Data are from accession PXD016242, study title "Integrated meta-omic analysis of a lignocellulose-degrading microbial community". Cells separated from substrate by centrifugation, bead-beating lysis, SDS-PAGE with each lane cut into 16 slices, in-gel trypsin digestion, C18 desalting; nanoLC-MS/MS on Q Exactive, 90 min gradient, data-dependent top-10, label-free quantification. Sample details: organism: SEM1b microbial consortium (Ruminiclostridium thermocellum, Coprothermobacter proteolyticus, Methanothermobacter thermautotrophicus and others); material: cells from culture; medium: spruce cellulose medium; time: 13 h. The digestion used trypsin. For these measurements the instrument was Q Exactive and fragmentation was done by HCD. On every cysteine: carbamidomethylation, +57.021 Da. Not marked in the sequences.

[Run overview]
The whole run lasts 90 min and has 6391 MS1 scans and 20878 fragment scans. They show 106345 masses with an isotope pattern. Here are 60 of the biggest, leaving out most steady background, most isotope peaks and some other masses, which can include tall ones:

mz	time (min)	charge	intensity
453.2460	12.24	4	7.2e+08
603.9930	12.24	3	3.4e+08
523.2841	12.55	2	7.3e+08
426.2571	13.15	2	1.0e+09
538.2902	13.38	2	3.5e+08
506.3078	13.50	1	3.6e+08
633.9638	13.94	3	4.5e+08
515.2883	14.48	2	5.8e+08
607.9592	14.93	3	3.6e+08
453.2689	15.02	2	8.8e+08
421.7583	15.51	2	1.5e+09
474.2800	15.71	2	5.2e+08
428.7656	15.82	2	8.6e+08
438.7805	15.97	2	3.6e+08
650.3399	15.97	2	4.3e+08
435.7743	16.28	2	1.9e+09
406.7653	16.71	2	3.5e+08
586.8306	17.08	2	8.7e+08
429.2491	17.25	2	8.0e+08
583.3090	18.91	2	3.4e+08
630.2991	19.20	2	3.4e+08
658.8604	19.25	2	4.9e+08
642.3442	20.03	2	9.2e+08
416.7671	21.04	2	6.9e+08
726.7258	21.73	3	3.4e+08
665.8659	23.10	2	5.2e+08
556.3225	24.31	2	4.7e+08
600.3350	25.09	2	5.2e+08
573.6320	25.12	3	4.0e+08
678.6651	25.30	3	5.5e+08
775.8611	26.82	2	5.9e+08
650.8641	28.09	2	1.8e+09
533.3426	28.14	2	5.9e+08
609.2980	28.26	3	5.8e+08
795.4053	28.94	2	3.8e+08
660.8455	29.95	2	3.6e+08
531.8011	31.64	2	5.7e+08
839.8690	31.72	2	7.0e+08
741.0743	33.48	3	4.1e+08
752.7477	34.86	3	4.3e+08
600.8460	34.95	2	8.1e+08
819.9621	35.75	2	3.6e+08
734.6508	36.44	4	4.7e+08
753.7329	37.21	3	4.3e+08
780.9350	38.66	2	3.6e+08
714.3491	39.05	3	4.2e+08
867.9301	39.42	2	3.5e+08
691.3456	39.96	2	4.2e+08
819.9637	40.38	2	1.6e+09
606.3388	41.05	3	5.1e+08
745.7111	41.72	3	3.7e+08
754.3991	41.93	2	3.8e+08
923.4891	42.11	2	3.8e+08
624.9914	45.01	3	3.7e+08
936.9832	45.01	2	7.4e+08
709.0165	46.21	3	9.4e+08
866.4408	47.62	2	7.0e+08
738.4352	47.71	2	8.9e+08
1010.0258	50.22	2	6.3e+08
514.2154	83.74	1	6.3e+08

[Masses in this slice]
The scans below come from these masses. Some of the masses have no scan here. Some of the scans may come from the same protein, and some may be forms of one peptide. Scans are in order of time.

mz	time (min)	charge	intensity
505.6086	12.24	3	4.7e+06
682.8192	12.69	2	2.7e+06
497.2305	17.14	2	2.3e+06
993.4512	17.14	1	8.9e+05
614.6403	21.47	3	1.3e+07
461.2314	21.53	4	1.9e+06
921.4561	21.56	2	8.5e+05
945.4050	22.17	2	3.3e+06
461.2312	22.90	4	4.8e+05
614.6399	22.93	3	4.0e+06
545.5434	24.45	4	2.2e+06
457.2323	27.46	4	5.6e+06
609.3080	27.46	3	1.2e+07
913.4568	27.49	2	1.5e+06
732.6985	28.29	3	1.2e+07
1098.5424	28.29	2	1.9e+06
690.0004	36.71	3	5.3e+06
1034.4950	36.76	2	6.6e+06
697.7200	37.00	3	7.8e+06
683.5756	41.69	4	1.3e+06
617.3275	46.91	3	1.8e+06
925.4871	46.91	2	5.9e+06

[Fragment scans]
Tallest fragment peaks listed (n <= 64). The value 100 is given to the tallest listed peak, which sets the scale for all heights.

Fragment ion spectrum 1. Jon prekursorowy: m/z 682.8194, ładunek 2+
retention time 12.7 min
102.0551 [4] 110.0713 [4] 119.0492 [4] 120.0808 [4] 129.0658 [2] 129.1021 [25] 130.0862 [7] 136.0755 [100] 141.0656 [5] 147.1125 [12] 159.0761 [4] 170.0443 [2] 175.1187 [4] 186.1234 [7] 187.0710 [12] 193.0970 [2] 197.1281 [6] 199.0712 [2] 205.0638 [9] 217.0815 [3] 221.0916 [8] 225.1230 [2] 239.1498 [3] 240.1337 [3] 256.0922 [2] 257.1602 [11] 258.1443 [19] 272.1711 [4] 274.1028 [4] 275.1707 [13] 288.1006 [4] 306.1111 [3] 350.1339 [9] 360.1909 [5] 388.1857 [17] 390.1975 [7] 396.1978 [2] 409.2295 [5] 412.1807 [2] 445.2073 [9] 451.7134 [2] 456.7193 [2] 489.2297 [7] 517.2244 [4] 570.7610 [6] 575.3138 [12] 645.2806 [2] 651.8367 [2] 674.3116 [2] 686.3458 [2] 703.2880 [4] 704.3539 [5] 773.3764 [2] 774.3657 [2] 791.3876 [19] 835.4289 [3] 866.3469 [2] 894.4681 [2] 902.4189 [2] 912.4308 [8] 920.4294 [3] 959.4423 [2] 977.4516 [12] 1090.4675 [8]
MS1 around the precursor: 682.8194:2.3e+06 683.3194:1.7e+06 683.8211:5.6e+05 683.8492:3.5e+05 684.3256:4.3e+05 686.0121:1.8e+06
Candidates, best first:
* [Gln->pyro-Glu]-QLYGESEGKDQK (confident)
Source protein: Glucose-6-phosphate isomerase (pgi, A3DBX9, Acetivibrio thermocellus)
Assignments:
102.0551	imm. E
129.1021	y1-H2O
130.0862	y1-NH3
136.0755	imm. Y
147.1125	y1
159.0761	internal GE-CO
186.1234	internal GK
187.0710	internal GE
193.0970	internal YG-CO
197.1281	a2
199.0712	internal ES-H2O
217.0815	internal ES
221.0916	internal YG
225.1230	b2
256.0922	internal GES-H2O
257.1602	y2-H2O
258.1443	y2-NH3
274.1028	internal GES
275.1707	y2
350.1339	internal YGE
360.1909	a3
388.1857	b3
390.1975	y3
396.1978	y7++
445.2073	b4
451.7134	y8-H2O++
489.2297	y9++
570.7610	y10++
575.3138	y5
674.3116	precursor-NH3++
686.3458	y6-H2O
704.3539	y6
773.3764	y7-H2O
774.3657	y7-NH3
791.3876	y7
902.4189	y8-H2O
920.4294	y8
959.4423	y9-H2O
977.4516	y9
1090.4675	b10

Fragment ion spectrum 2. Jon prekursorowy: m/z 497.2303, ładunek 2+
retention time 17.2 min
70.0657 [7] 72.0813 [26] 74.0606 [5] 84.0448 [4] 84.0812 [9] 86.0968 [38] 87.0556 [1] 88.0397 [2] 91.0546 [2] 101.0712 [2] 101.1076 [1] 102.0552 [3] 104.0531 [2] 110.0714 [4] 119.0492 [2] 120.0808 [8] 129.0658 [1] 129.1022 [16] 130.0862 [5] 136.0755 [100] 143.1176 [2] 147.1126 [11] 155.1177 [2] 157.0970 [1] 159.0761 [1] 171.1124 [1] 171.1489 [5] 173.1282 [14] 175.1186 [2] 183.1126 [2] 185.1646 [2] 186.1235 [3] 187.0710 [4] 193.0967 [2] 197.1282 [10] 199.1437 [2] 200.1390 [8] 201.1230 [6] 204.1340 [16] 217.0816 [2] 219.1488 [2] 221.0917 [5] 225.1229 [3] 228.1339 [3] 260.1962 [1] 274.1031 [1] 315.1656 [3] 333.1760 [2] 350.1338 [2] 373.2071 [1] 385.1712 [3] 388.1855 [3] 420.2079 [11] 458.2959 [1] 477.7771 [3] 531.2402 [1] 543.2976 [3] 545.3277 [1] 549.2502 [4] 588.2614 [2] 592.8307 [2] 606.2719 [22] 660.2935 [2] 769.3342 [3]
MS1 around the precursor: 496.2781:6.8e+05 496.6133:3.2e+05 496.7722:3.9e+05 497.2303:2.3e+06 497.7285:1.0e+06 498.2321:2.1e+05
Relative to scan 1, the neutral mass is about 371.18 Da lighter. Recurring here: scan 1's b2, b3 and y1. Moved by the same mass: scan 1's y5 to 204.1340 (y2 here), y6 to 333.1760 (y3 here), y7 to 420.2079 (y4 here), y8 to 549.2502 (y5 here), y9 to 606.2719 (y6 here).
Candidates, best first:
* [Gln->pyro-Glu]-QLYGESEGK (confident)
Source protein: Glucose-6-phosphate isomerase (pgi, A3DBX9, Acetivibrio thermocellus)
Assignments:
84.0448	a1
84.0812	imm. K-NH3
86.0968	imm. L/I
101.0712	imm. Q
101.1076	imm. K
102.0552	imm. E
129.1022	y1-H2O
130.0862	y1-NH3
136.0755	imm. Y
147.1126	y1
159.0761	internal GE-CO
186.1235	y2-H2O
187.0710	internal GE
193.0967	internal YG-CO
197.1282	a2
204.1340	y2
217.0816	internal ES
221.0917	internal YG
225.1229	b2
274.1031	internal GES
315.1656	y3-H2O
333.1760	y3
350.1338	internal YGE
385.1712	y7++
388.1855	b3
420.2079	y4
531.2402	y5-H2O
549.2502	y5
588.2614	y6-H2O
606.2719	y6
769.3342	y7

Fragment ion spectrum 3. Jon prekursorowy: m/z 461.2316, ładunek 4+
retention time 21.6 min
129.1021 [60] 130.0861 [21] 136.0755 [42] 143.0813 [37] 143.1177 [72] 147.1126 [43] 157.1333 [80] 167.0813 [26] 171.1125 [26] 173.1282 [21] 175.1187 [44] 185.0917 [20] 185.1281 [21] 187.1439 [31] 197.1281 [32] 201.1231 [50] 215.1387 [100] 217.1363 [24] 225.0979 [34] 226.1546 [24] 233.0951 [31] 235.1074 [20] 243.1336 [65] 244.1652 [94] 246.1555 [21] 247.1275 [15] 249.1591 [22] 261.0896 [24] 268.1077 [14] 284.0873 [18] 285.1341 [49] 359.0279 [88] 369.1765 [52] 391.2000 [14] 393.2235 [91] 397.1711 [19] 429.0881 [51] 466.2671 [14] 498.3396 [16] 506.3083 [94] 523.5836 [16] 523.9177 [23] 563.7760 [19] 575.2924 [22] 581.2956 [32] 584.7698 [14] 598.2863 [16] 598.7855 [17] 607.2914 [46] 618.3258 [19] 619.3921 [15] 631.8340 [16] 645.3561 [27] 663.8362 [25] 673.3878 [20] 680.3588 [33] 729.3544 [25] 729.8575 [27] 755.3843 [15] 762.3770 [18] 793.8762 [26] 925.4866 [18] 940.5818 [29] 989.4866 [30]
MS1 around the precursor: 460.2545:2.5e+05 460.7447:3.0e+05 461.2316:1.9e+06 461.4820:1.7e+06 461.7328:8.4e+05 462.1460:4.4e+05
Candidates, best first:
* AAIEMLSHSFHNLM[Oxidation]PK (confident)
Source protein: Glucose-6-phosphate isomerase (pgi, A3DBX9, Acetivibrio thermocellus)
Assignments:
129.1021	y1-H2O
130.0861	y1-NH3
143.0813	b2
147.1126	y1
226.1546	y2-H2O
244.1652	y2
391.2000	y3
563.7760	y9++
575.2924	y10-CH4SO++
598.2863	y10-H2O++
598.7855	y10-H2O++ iso1
607.2914	y10++
618.3258	y5
631.8340	y11-CH4SO++
663.8362	y11++
729.3544	y12++
729.8575	y12++ iso1
755.3843	y6
793.8762	y13++
925.4866	y8-CH4SO
989.4866	y8

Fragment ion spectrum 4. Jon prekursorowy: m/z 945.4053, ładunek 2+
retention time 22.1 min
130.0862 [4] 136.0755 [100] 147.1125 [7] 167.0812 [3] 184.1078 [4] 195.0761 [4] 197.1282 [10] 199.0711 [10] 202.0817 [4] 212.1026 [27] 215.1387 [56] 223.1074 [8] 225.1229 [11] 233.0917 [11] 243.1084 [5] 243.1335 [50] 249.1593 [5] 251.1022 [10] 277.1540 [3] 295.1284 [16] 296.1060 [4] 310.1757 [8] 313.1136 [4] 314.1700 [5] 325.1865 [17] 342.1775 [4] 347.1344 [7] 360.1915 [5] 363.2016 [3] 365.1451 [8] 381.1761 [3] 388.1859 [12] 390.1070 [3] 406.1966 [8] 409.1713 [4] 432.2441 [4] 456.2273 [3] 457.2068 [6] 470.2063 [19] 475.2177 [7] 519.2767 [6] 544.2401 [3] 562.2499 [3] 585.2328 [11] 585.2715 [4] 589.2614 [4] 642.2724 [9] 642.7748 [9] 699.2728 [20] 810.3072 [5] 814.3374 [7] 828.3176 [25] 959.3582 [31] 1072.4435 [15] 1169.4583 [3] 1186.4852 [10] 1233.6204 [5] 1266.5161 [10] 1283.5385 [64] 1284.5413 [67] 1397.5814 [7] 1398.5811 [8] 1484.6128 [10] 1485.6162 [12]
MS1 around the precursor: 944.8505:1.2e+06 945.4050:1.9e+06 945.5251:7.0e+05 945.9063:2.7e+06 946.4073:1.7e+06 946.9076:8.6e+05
Candidates, best first:
* ELYSNPNLMENDCYK (confident)
Source protein: Glucose-6-phosphate isomerase (pgi, A3DBX9, Acetivibrio thermocellus)
Assignments:
130.0862	y1-NH3
136.0755	imm. Y
147.1125	y1
184.1078	internal NP-CO
202.0817	internal SN
212.1026	internal NP
215.1387	a2
223.1074	internal YS-CO
225.1229	b2-H2O
233.0917	internal YS-H2O
243.1335	b2
249.1593	internal LY-CO
251.1022	internal YS
277.1540	internal LY
310.1757	y2
325.1865	internal PNL
347.1344	internal YSN-H2O
365.1451	internal YSN
388.1859	b3-H2O
390.1070	internal NDC
406.1966	b3
456.2273	internal PNLM
470.2063	y3
475.2177	b4-H2O
585.2328	y4
585.2715	internal PNLME
589.2614	b5-H2O
642.2724	y10++
642.7748	y10++ iso1
699.2728	y5
810.3072	y6-H2O
828.3176	y6
959.3582	y7
1072.4435	y8
1169.4583	y9-NH3
1186.4852	y9
1266.5161	y10-NH3
1283.5385	y10
1284.5413	y10 iso1
1397.5814	y11
1398.5811	y11 iso1
1484.6128	y12
1485.6162	y12 iso1

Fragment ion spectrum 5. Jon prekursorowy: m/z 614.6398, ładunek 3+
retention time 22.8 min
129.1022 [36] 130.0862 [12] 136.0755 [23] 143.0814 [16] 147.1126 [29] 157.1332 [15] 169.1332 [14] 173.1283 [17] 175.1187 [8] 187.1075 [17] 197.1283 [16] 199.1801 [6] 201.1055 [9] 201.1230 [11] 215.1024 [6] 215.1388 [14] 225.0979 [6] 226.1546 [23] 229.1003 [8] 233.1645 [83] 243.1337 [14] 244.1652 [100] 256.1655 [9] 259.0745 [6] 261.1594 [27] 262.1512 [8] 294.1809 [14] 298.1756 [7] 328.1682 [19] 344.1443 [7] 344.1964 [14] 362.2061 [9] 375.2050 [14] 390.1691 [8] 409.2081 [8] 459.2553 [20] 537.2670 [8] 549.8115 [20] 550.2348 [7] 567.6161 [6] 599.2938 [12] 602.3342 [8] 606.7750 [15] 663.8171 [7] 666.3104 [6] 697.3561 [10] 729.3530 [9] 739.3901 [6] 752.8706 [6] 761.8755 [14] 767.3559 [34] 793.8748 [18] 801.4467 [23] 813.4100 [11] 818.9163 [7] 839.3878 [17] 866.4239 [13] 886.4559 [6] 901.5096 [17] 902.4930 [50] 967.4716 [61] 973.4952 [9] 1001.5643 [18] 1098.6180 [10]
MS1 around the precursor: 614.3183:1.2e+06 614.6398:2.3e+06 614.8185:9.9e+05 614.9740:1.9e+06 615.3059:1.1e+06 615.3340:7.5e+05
Same neutral mass as scan 3, in a different charge state. A modification may sit on another residue here, which would move the fragments between the two sites. Recurring here: scan 3's b2, y1, y2, y12++ and y13++.
Candidates, best first:
* AAIEM[Oxidation]LSHSFHNLMPK (confident)
Source protein: Glucose-6-phosphate isomerase (pgi, A3DBX9, Acetivibrio thermocellus)
Assignments:
129.1022	y1-H2O
130.0862	y1-NH3
143.0814	b2
147.1126	y1
226.1546	y2-H2O
244.1652	y2
256.1655	b3
375.2050	y3
390.1691	internal IEM[Oxidation]
599.2938	y10++
602.3342	y5
697.3561	y12-CH4SO++
729.3530	y12++
739.3901	y6
761.8755	y13-CH4SO++
793.8748	y13++
886.4559	y7
973.4952	y8

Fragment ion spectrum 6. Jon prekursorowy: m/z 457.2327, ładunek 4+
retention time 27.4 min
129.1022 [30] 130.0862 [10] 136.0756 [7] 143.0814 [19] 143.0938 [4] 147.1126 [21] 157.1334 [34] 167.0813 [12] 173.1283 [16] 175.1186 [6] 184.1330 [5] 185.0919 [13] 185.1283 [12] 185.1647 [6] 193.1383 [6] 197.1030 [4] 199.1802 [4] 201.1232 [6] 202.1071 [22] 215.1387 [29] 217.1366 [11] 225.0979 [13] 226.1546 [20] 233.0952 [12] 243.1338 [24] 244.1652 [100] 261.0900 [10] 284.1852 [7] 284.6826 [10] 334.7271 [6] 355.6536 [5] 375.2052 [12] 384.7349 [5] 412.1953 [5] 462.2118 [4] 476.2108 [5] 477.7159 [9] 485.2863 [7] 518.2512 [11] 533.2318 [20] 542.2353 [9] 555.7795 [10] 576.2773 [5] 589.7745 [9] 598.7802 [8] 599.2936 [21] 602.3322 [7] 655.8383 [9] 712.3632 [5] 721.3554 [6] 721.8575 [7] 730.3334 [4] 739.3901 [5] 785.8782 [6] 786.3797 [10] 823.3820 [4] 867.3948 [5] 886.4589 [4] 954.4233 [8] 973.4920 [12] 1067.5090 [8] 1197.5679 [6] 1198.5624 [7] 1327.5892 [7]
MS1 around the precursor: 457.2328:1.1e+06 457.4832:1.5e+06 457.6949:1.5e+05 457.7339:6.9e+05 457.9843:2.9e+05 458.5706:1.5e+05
Against scan 3, this peptide measures about 16.00 Da lighter. Recurring here: that scan's b2, y1 and y2. Shifted by that mass, divided by the ion's charge: that scan's y3 to 375.2052, y5 to 602.3322, y6 to 739.3901, y8 to 973.4920, y9++ to 555.7795.
Candidates, best first:
* AAIEMLSHSFHNLMPK (confident)
Source protein: Glucose-6-phosphate isomerase (pgi, A3DBX9, Acetivibrio thermocellus)
Assignments:
129.1022	y1-H2O
130.0862	y1-NH3
143.0814	b2
147.1126	y1
226.1546	y2-H2O
244.1652	y2
375.2052	y3
555.7795	y9++
599.2936	y10++
602.3322	y5
655.8383	y11++
721.3554	y12++
721.8575	y12++ iso1
739.3901	y6
785.8782	y13++
786.3797	y13++ iso1
886.4589	y7
973.4920	y8

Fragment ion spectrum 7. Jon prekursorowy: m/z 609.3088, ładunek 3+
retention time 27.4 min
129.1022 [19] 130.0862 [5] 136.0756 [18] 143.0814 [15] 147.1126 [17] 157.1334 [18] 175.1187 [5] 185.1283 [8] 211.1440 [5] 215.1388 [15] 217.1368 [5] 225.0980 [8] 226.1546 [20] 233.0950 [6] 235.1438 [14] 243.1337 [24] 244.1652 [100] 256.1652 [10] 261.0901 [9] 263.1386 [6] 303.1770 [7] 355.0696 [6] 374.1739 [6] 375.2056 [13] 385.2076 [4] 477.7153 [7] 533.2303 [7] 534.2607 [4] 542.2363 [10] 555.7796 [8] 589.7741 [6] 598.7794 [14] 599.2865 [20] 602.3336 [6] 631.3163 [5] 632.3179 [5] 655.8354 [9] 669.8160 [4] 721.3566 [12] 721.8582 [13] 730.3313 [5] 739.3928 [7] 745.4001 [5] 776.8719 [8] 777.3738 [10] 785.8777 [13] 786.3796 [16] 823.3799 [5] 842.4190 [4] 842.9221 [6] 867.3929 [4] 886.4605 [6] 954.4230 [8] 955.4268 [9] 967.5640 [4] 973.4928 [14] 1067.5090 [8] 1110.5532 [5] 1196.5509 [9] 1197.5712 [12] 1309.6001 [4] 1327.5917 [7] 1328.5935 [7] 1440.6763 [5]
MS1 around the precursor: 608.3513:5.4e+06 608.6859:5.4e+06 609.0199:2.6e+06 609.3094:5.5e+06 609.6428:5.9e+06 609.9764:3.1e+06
The same neutral mass as scan 6, in a different charge state and at about the same time. The peaks in common include scan 6's y5, y6, y7, y8, y9++, y11++, y12++ and y13++.
Candidates, best first:
* AAIEMLSHSFHNLMPK (confident)
Source protein: Glucose-6-phosphate isomerase (pgi, A3DBX9, Acetivibrio thermocellus)
Assignments:
129.1022	y1-H2O
130.0862	y1-NH3
143.0814	b2
147.1126	y1
157.1334	internal AI-CO
185.1283	internal AI
215.1388	internal IE-CO
225.0980	internal SH
226.1546	y2-H2O
233.0950	internal EM-CO
243.1337	internal IE
244.1652	y2
256.1652	b3
261.0901	internal EM
374.1739	internal IEM
375.2056	y3
385.2076	b4
555.7796	y9++
602.3336	y5
655.8354	y11++
669.8160	b12++
721.3566	y12++
721.8582	y12++ iso1
739.3928	y6
776.8719	y13-H2O++
777.3738	y13-H2O++ iso1
785.8777	y13++
786.3796	y13++ iso1
842.4190	y14++
842.9221	y14++ iso1
886.4605	y7
973.4928	y8
1110.5532	y9
1197.5712	y10

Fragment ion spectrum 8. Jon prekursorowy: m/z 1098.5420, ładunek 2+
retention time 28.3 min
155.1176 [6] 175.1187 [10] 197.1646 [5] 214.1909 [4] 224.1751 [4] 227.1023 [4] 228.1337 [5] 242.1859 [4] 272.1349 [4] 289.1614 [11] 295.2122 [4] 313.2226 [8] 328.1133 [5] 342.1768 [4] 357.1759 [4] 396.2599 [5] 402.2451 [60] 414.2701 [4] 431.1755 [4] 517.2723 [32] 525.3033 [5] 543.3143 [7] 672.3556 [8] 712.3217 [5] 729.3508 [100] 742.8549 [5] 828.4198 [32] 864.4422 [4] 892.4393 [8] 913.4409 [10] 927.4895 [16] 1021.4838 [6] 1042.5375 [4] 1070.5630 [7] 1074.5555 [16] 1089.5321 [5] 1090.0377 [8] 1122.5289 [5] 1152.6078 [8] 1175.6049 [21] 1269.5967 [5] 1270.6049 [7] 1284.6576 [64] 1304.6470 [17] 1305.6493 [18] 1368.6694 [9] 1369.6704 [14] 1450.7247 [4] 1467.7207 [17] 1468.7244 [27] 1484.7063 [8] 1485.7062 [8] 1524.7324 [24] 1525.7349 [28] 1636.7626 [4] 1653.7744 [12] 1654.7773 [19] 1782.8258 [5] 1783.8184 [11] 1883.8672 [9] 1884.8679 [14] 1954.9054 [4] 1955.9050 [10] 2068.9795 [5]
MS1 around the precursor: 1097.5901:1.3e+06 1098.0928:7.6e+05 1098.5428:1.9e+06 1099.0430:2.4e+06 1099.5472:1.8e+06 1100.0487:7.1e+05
Candidates, best first:
* KLATEEGYETFVVPDDIGGR (confident)
Source protein: Glucose-6-phosphate isomerase (pgi, A3DBX9, Acetivibrio thermocellus)
Assignments:
175.1187	y1
214.1909	a2
224.1751	b2-H2O
228.1337	internal IGG
242.1859	b2
272.1349	y3-NH3
289.1614	y3
295.2122	b3-H2O
313.2226	b3
328.1133	internal PDD
396.2599	b4-H2O
402.2451	y4
414.2701	b4
431.1755	internal ATEE
517.2723	y5
525.3033	b5-H2O
543.3143	b5
672.3556	b6
712.3217	y7-NH3
729.3508	y7
828.4198	y8
864.4422	a8
892.4393	b8
927.4895	y9
1021.4838	b9
1074.5555	y10
1089.5321	precursor-H2O++
1090.0377	precursor-NH3++
1122.5289	b10
1175.6049	y11
1269.5967	b11
1270.6049	b11 iso1
1304.6470	y12
1305.6493	y12 iso1
1368.6694	b12
1369.6704	b12 iso1
1524.7324	y14
1525.7349	y14 iso1
1653.7744	y15
1654.7773	y15 iso1
1782.8258	y16
1883.8672	y17
1884.8679	y17 iso1
1954.9054	y18
1955.9050	y18 iso1

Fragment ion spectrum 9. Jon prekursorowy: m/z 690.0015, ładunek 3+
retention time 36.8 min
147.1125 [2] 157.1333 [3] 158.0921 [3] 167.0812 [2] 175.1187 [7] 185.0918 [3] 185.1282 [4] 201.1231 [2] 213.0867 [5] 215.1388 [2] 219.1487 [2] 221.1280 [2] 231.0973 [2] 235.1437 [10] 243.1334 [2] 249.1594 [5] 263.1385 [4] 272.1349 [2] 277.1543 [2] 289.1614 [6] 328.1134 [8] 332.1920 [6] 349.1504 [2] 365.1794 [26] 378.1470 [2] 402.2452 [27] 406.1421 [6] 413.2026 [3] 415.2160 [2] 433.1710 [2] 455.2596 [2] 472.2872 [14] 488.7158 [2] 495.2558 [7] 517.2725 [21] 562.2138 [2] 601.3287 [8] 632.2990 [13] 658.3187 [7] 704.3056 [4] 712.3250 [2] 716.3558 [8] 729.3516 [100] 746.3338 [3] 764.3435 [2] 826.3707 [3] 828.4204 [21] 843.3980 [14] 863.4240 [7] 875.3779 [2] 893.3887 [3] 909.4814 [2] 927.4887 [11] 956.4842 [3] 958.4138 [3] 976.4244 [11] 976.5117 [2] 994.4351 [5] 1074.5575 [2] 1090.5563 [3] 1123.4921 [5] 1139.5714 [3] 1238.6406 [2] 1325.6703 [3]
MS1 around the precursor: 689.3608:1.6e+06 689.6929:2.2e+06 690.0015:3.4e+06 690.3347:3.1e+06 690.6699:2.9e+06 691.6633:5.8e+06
Relative to scan 8, this peptide measures about 128.09 Da lighter. The peaks in common include scan 8's y1, y3, y4, y5, y7, y8, y9 and y10. Shifted by that mass: scan 8's b8 to 764.3435 (b7 here), b9 to 893.3887 (b8 here), b10 to 994.4351 (b9 here).
Candidates, best first:
* LATEEGYETFVVPDDIGGR (confident)
Source protein: Glucose-6-phosphate isomerase (pgi, A3DBX9, Acetivibrio thermocellus)
Assignments:
157.1333	a2
158.0921	y1-NH3
175.1187	y1
185.0918	internal PD-CO
185.1282	b2
213.0867	internal PD
231.0973	internal TE
272.1349	y3-NH3
289.1614	y3
328.1134	internal PDD
365.1794	y7++
402.2452	y4
415.2160	b4
517.2725	y5
632.2990	y6
712.3250	y7-NH3
729.3516	y7
746.3338	b7-H2O
764.3435	b7
828.4204	y8
875.3779	b8-H2O
893.3887	b8
909.4814	y9-H2O
927.4887	y9
976.4244	b9-H2O
994.4351	b9
1074.5575	y10
1123.4921	b10-H2O

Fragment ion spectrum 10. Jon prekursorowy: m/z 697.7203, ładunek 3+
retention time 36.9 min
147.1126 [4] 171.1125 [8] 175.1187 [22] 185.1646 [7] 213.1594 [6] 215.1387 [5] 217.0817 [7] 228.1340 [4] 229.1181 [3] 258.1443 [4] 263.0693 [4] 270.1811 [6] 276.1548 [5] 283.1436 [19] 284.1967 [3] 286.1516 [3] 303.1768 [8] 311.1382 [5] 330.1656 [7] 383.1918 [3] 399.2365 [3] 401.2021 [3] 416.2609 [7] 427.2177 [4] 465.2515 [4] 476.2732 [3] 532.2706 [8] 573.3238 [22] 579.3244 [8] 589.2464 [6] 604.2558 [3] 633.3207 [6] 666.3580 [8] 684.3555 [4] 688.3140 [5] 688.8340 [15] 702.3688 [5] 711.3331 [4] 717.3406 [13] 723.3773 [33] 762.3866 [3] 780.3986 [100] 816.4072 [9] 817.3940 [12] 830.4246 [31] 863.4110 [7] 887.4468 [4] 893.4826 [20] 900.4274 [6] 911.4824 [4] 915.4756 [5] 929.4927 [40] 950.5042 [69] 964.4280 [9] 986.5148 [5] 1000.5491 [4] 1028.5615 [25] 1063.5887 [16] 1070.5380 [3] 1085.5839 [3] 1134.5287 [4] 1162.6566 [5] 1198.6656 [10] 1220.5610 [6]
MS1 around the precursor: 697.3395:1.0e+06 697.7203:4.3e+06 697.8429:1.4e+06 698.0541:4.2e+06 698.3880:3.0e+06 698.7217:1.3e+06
Candidates, best first:
* IKSDSDALVVIGIGGSYLGAR (confident)
Source protein: Glucose-6-phosphate isomerase (pgi, A3DBX9, Acetivibrio thermocellus)
Assignments:
171.1125	internal IG
175.1187	y1
185.1646	internal LV-CO
213.1594	internal LV
228.1340	internal GIG
270.1811	internal VIG
284.1967	internal ALV
286.1516	y3-NH3
303.1768	y3
399.2365	y4-NH3
416.2609	y4
427.2177	b4-NH3
465.2515	b9++
573.3238	y12-NH3++
579.3244	y5
666.3580	y6
717.3406	b7
723.3773	y7
762.3866	y8-H2O
780.3986	y8
830.4246	b8
893.4826	y9
911.4824	b9-H2O
929.4927	b9
950.5042	y10
1028.5615	b10
1063.5887	y11
1162.6566	y12
1198.6656	b12

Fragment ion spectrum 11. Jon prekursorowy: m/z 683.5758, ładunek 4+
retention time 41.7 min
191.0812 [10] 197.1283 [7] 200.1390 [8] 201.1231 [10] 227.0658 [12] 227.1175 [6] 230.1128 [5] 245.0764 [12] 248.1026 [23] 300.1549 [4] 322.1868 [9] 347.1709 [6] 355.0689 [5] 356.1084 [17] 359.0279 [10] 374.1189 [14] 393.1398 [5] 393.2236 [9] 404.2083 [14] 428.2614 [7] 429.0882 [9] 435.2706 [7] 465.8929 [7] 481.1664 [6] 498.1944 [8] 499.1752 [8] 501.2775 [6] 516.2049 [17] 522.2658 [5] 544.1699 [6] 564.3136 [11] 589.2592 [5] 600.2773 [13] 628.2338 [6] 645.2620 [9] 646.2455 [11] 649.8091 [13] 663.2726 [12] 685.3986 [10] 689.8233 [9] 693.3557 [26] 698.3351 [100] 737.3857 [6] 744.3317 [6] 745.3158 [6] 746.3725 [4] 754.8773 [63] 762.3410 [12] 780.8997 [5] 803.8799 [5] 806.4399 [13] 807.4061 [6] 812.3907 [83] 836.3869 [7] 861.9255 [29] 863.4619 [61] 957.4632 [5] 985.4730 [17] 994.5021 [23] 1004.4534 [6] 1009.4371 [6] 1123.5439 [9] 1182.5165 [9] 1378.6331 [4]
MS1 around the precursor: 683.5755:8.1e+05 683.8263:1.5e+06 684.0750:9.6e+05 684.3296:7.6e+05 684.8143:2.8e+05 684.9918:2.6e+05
Candidates, best first:
* TGAGNDFVGW[Trp->Kynurenin]VDLPVNYDREEFAR (fairly confident)
Source protein: Glucose-6-phosphate isomerase (pgi, A3DBX9, Acetivibrio thermocellus)
Assignments:
197.1283	internal PV
230.1128	b3
248.1026	internal GW[Trp->Kynurenin]
347.1709	internal VGW[Trp->Kynurenin]
393.1398	internal NYD
393.2236	y3
404.2083	y6++
465.8929	y11+++
498.1944	b6-H2O
499.1752	b6-NH3
516.2049	b6
522.2658	y4
589.2592	internal PVNYD
600.2773	y9++
645.2620	b7-H2O
646.2455	b7-NH3
649.8091	y10++
663.2726	b7
689.8233	y11-NH3++
698.3351	y11++
744.3317	b8-H2O
745.3158	b8-NH3
754.8773	y12++
762.3410	b8
803.8799	y13-NH3++
807.4061	y6
812.3907	y13++
861.9255	y14++
985.4730	y16++
1009.4371	b10
1182.5165	y9-NH3
1378.6331	y11-NH3

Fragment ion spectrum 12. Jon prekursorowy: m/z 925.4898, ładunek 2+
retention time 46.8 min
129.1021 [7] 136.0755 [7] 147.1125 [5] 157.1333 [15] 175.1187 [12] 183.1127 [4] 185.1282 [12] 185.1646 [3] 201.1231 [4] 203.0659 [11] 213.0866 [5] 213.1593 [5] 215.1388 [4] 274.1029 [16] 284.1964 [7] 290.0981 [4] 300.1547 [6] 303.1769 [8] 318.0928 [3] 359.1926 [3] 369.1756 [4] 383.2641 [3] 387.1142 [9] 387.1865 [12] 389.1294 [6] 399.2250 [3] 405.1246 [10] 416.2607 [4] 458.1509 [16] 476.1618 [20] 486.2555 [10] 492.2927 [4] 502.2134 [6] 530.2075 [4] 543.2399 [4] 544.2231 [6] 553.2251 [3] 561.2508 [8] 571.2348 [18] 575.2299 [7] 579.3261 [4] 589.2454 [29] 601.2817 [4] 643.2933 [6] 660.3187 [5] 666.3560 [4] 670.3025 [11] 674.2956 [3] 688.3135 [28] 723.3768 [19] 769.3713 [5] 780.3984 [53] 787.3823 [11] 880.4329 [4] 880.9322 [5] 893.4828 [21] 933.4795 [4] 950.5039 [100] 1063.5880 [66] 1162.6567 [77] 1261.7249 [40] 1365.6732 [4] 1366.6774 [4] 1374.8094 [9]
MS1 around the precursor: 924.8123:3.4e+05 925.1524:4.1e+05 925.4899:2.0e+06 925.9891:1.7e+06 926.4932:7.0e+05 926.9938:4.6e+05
Relative to scan 10, this peptide measures about 241.17 Da lighter. The peaks in common include scan 10's y5, y6, y7, y8, y9, y10, y11 and y12. Shifted by that mass: that scan's b7 to 476.1618 (b5 here), b8 to 589.2454 (b6 here), b9 to 688.3135 (b7 here), b10 to 787.3823 (b8 here).
Candidates, best first:
* SDSDALVVIGIGGSYLGAR (confident)
Source protein: Glucose-6-phosphate isomerase (pgi, A3DBX9, Acetivibrio thermocellus)
Assignments:
136.0755	imm. Y
157.1333	internal AL-CO
175.1187	y1
185.1282	internal AL
185.1646	internal LV-CO
203.0659	b2
213.1593	internal LV
274.1029	internal SDA
284.1964	internal ALV
290.0981	b3
300.1547	internal DAL
303.1769	y3
318.0928	internal DSD
383.2641	internal ALVV
387.1142	b4-H2O
387.1865	internal SDAL
389.1294	internal DSDA
399.2250	internal DALV
405.1246	b4
416.2607	y4
458.1509	b5-H2O
476.1618	b5
561.2508	a6
571.2348	b6-H2O
579.3261	y5
589.2454	b6
660.3187	a7
666.3560	y6
670.3025	b7-H2O
688.3135	b7
723.3768	y7
769.3713	b8-H2O
780.3984	y8
787.3823	b8
893.4828	y9
933.4795	y10-NH3
950.5039	y10
1063.5880	y11
1162.6567	y12
1261.7249	y13
1374.8094	y14

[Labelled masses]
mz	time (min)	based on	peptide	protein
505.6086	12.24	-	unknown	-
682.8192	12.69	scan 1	[Gln->pyro-Glu]-QLYGESEGKDQK	pgi
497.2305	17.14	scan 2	[Gln->pyro-Glu]-QLYGESEGK	pgi
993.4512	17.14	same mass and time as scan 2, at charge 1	[Gln->pyro-Glu]-QLYGESEGK	pgi
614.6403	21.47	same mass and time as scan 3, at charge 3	AAIEMLSHSFHNLM[Oxidation]PK	pgi
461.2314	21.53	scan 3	AAIEMLSHSFHNLM[Oxidation]PK	pgi
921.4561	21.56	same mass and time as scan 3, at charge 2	AAIEMLSHSFHNLM[Oxidation]PK	pgi
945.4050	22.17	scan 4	ELYSNPNLMENDCYK	pgi
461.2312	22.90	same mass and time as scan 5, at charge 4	AAIEM[Oxidation]LSHSFHNLMPK	pgi
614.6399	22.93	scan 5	AAIEM[Oxidation]LSHSFHNLMPK	pgi
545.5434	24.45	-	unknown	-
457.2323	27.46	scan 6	AAIEMLSHSFHNLMPK	pgi
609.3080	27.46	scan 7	AAIEMLSHSFHNLMPK	pgi
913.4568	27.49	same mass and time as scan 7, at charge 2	AAIEMLSHSFHNLMPK	pgi
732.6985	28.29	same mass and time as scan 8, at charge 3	KLATEEGYETFVVPDDIGGR	pgi
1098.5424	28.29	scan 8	KLATEEGYETFVVPDDIGGR	pgi
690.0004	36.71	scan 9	LATEEGYETFVVPDDIGGR	pgi
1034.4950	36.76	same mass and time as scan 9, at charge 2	LATEEGYETFVVPDDIGGR	pgi
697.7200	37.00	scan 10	IKSDSDALVVIGIGGSYLGAR	pgi
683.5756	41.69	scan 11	TGAGNDFVGW[Trp->Kynurenin]VDLPVNYDREEFAR	pgi
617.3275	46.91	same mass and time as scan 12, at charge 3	SDSDALVVIGIGGSYLGAR	pgi
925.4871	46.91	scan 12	SDSDALVVIGIGGSYLGAR	pgi

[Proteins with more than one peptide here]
- Scans 1, 2, 3, 4, 5, 6, 7, 8, 9, 10, 11 and 12: 9 peptides of Glucose-6-phosphate isomerase (pgi, A3DBX9, Acetivibrio thermocellus). These scans cover residues 38-61, 69-105, 188-207, 238-252 and 286-297 of its 448 residues.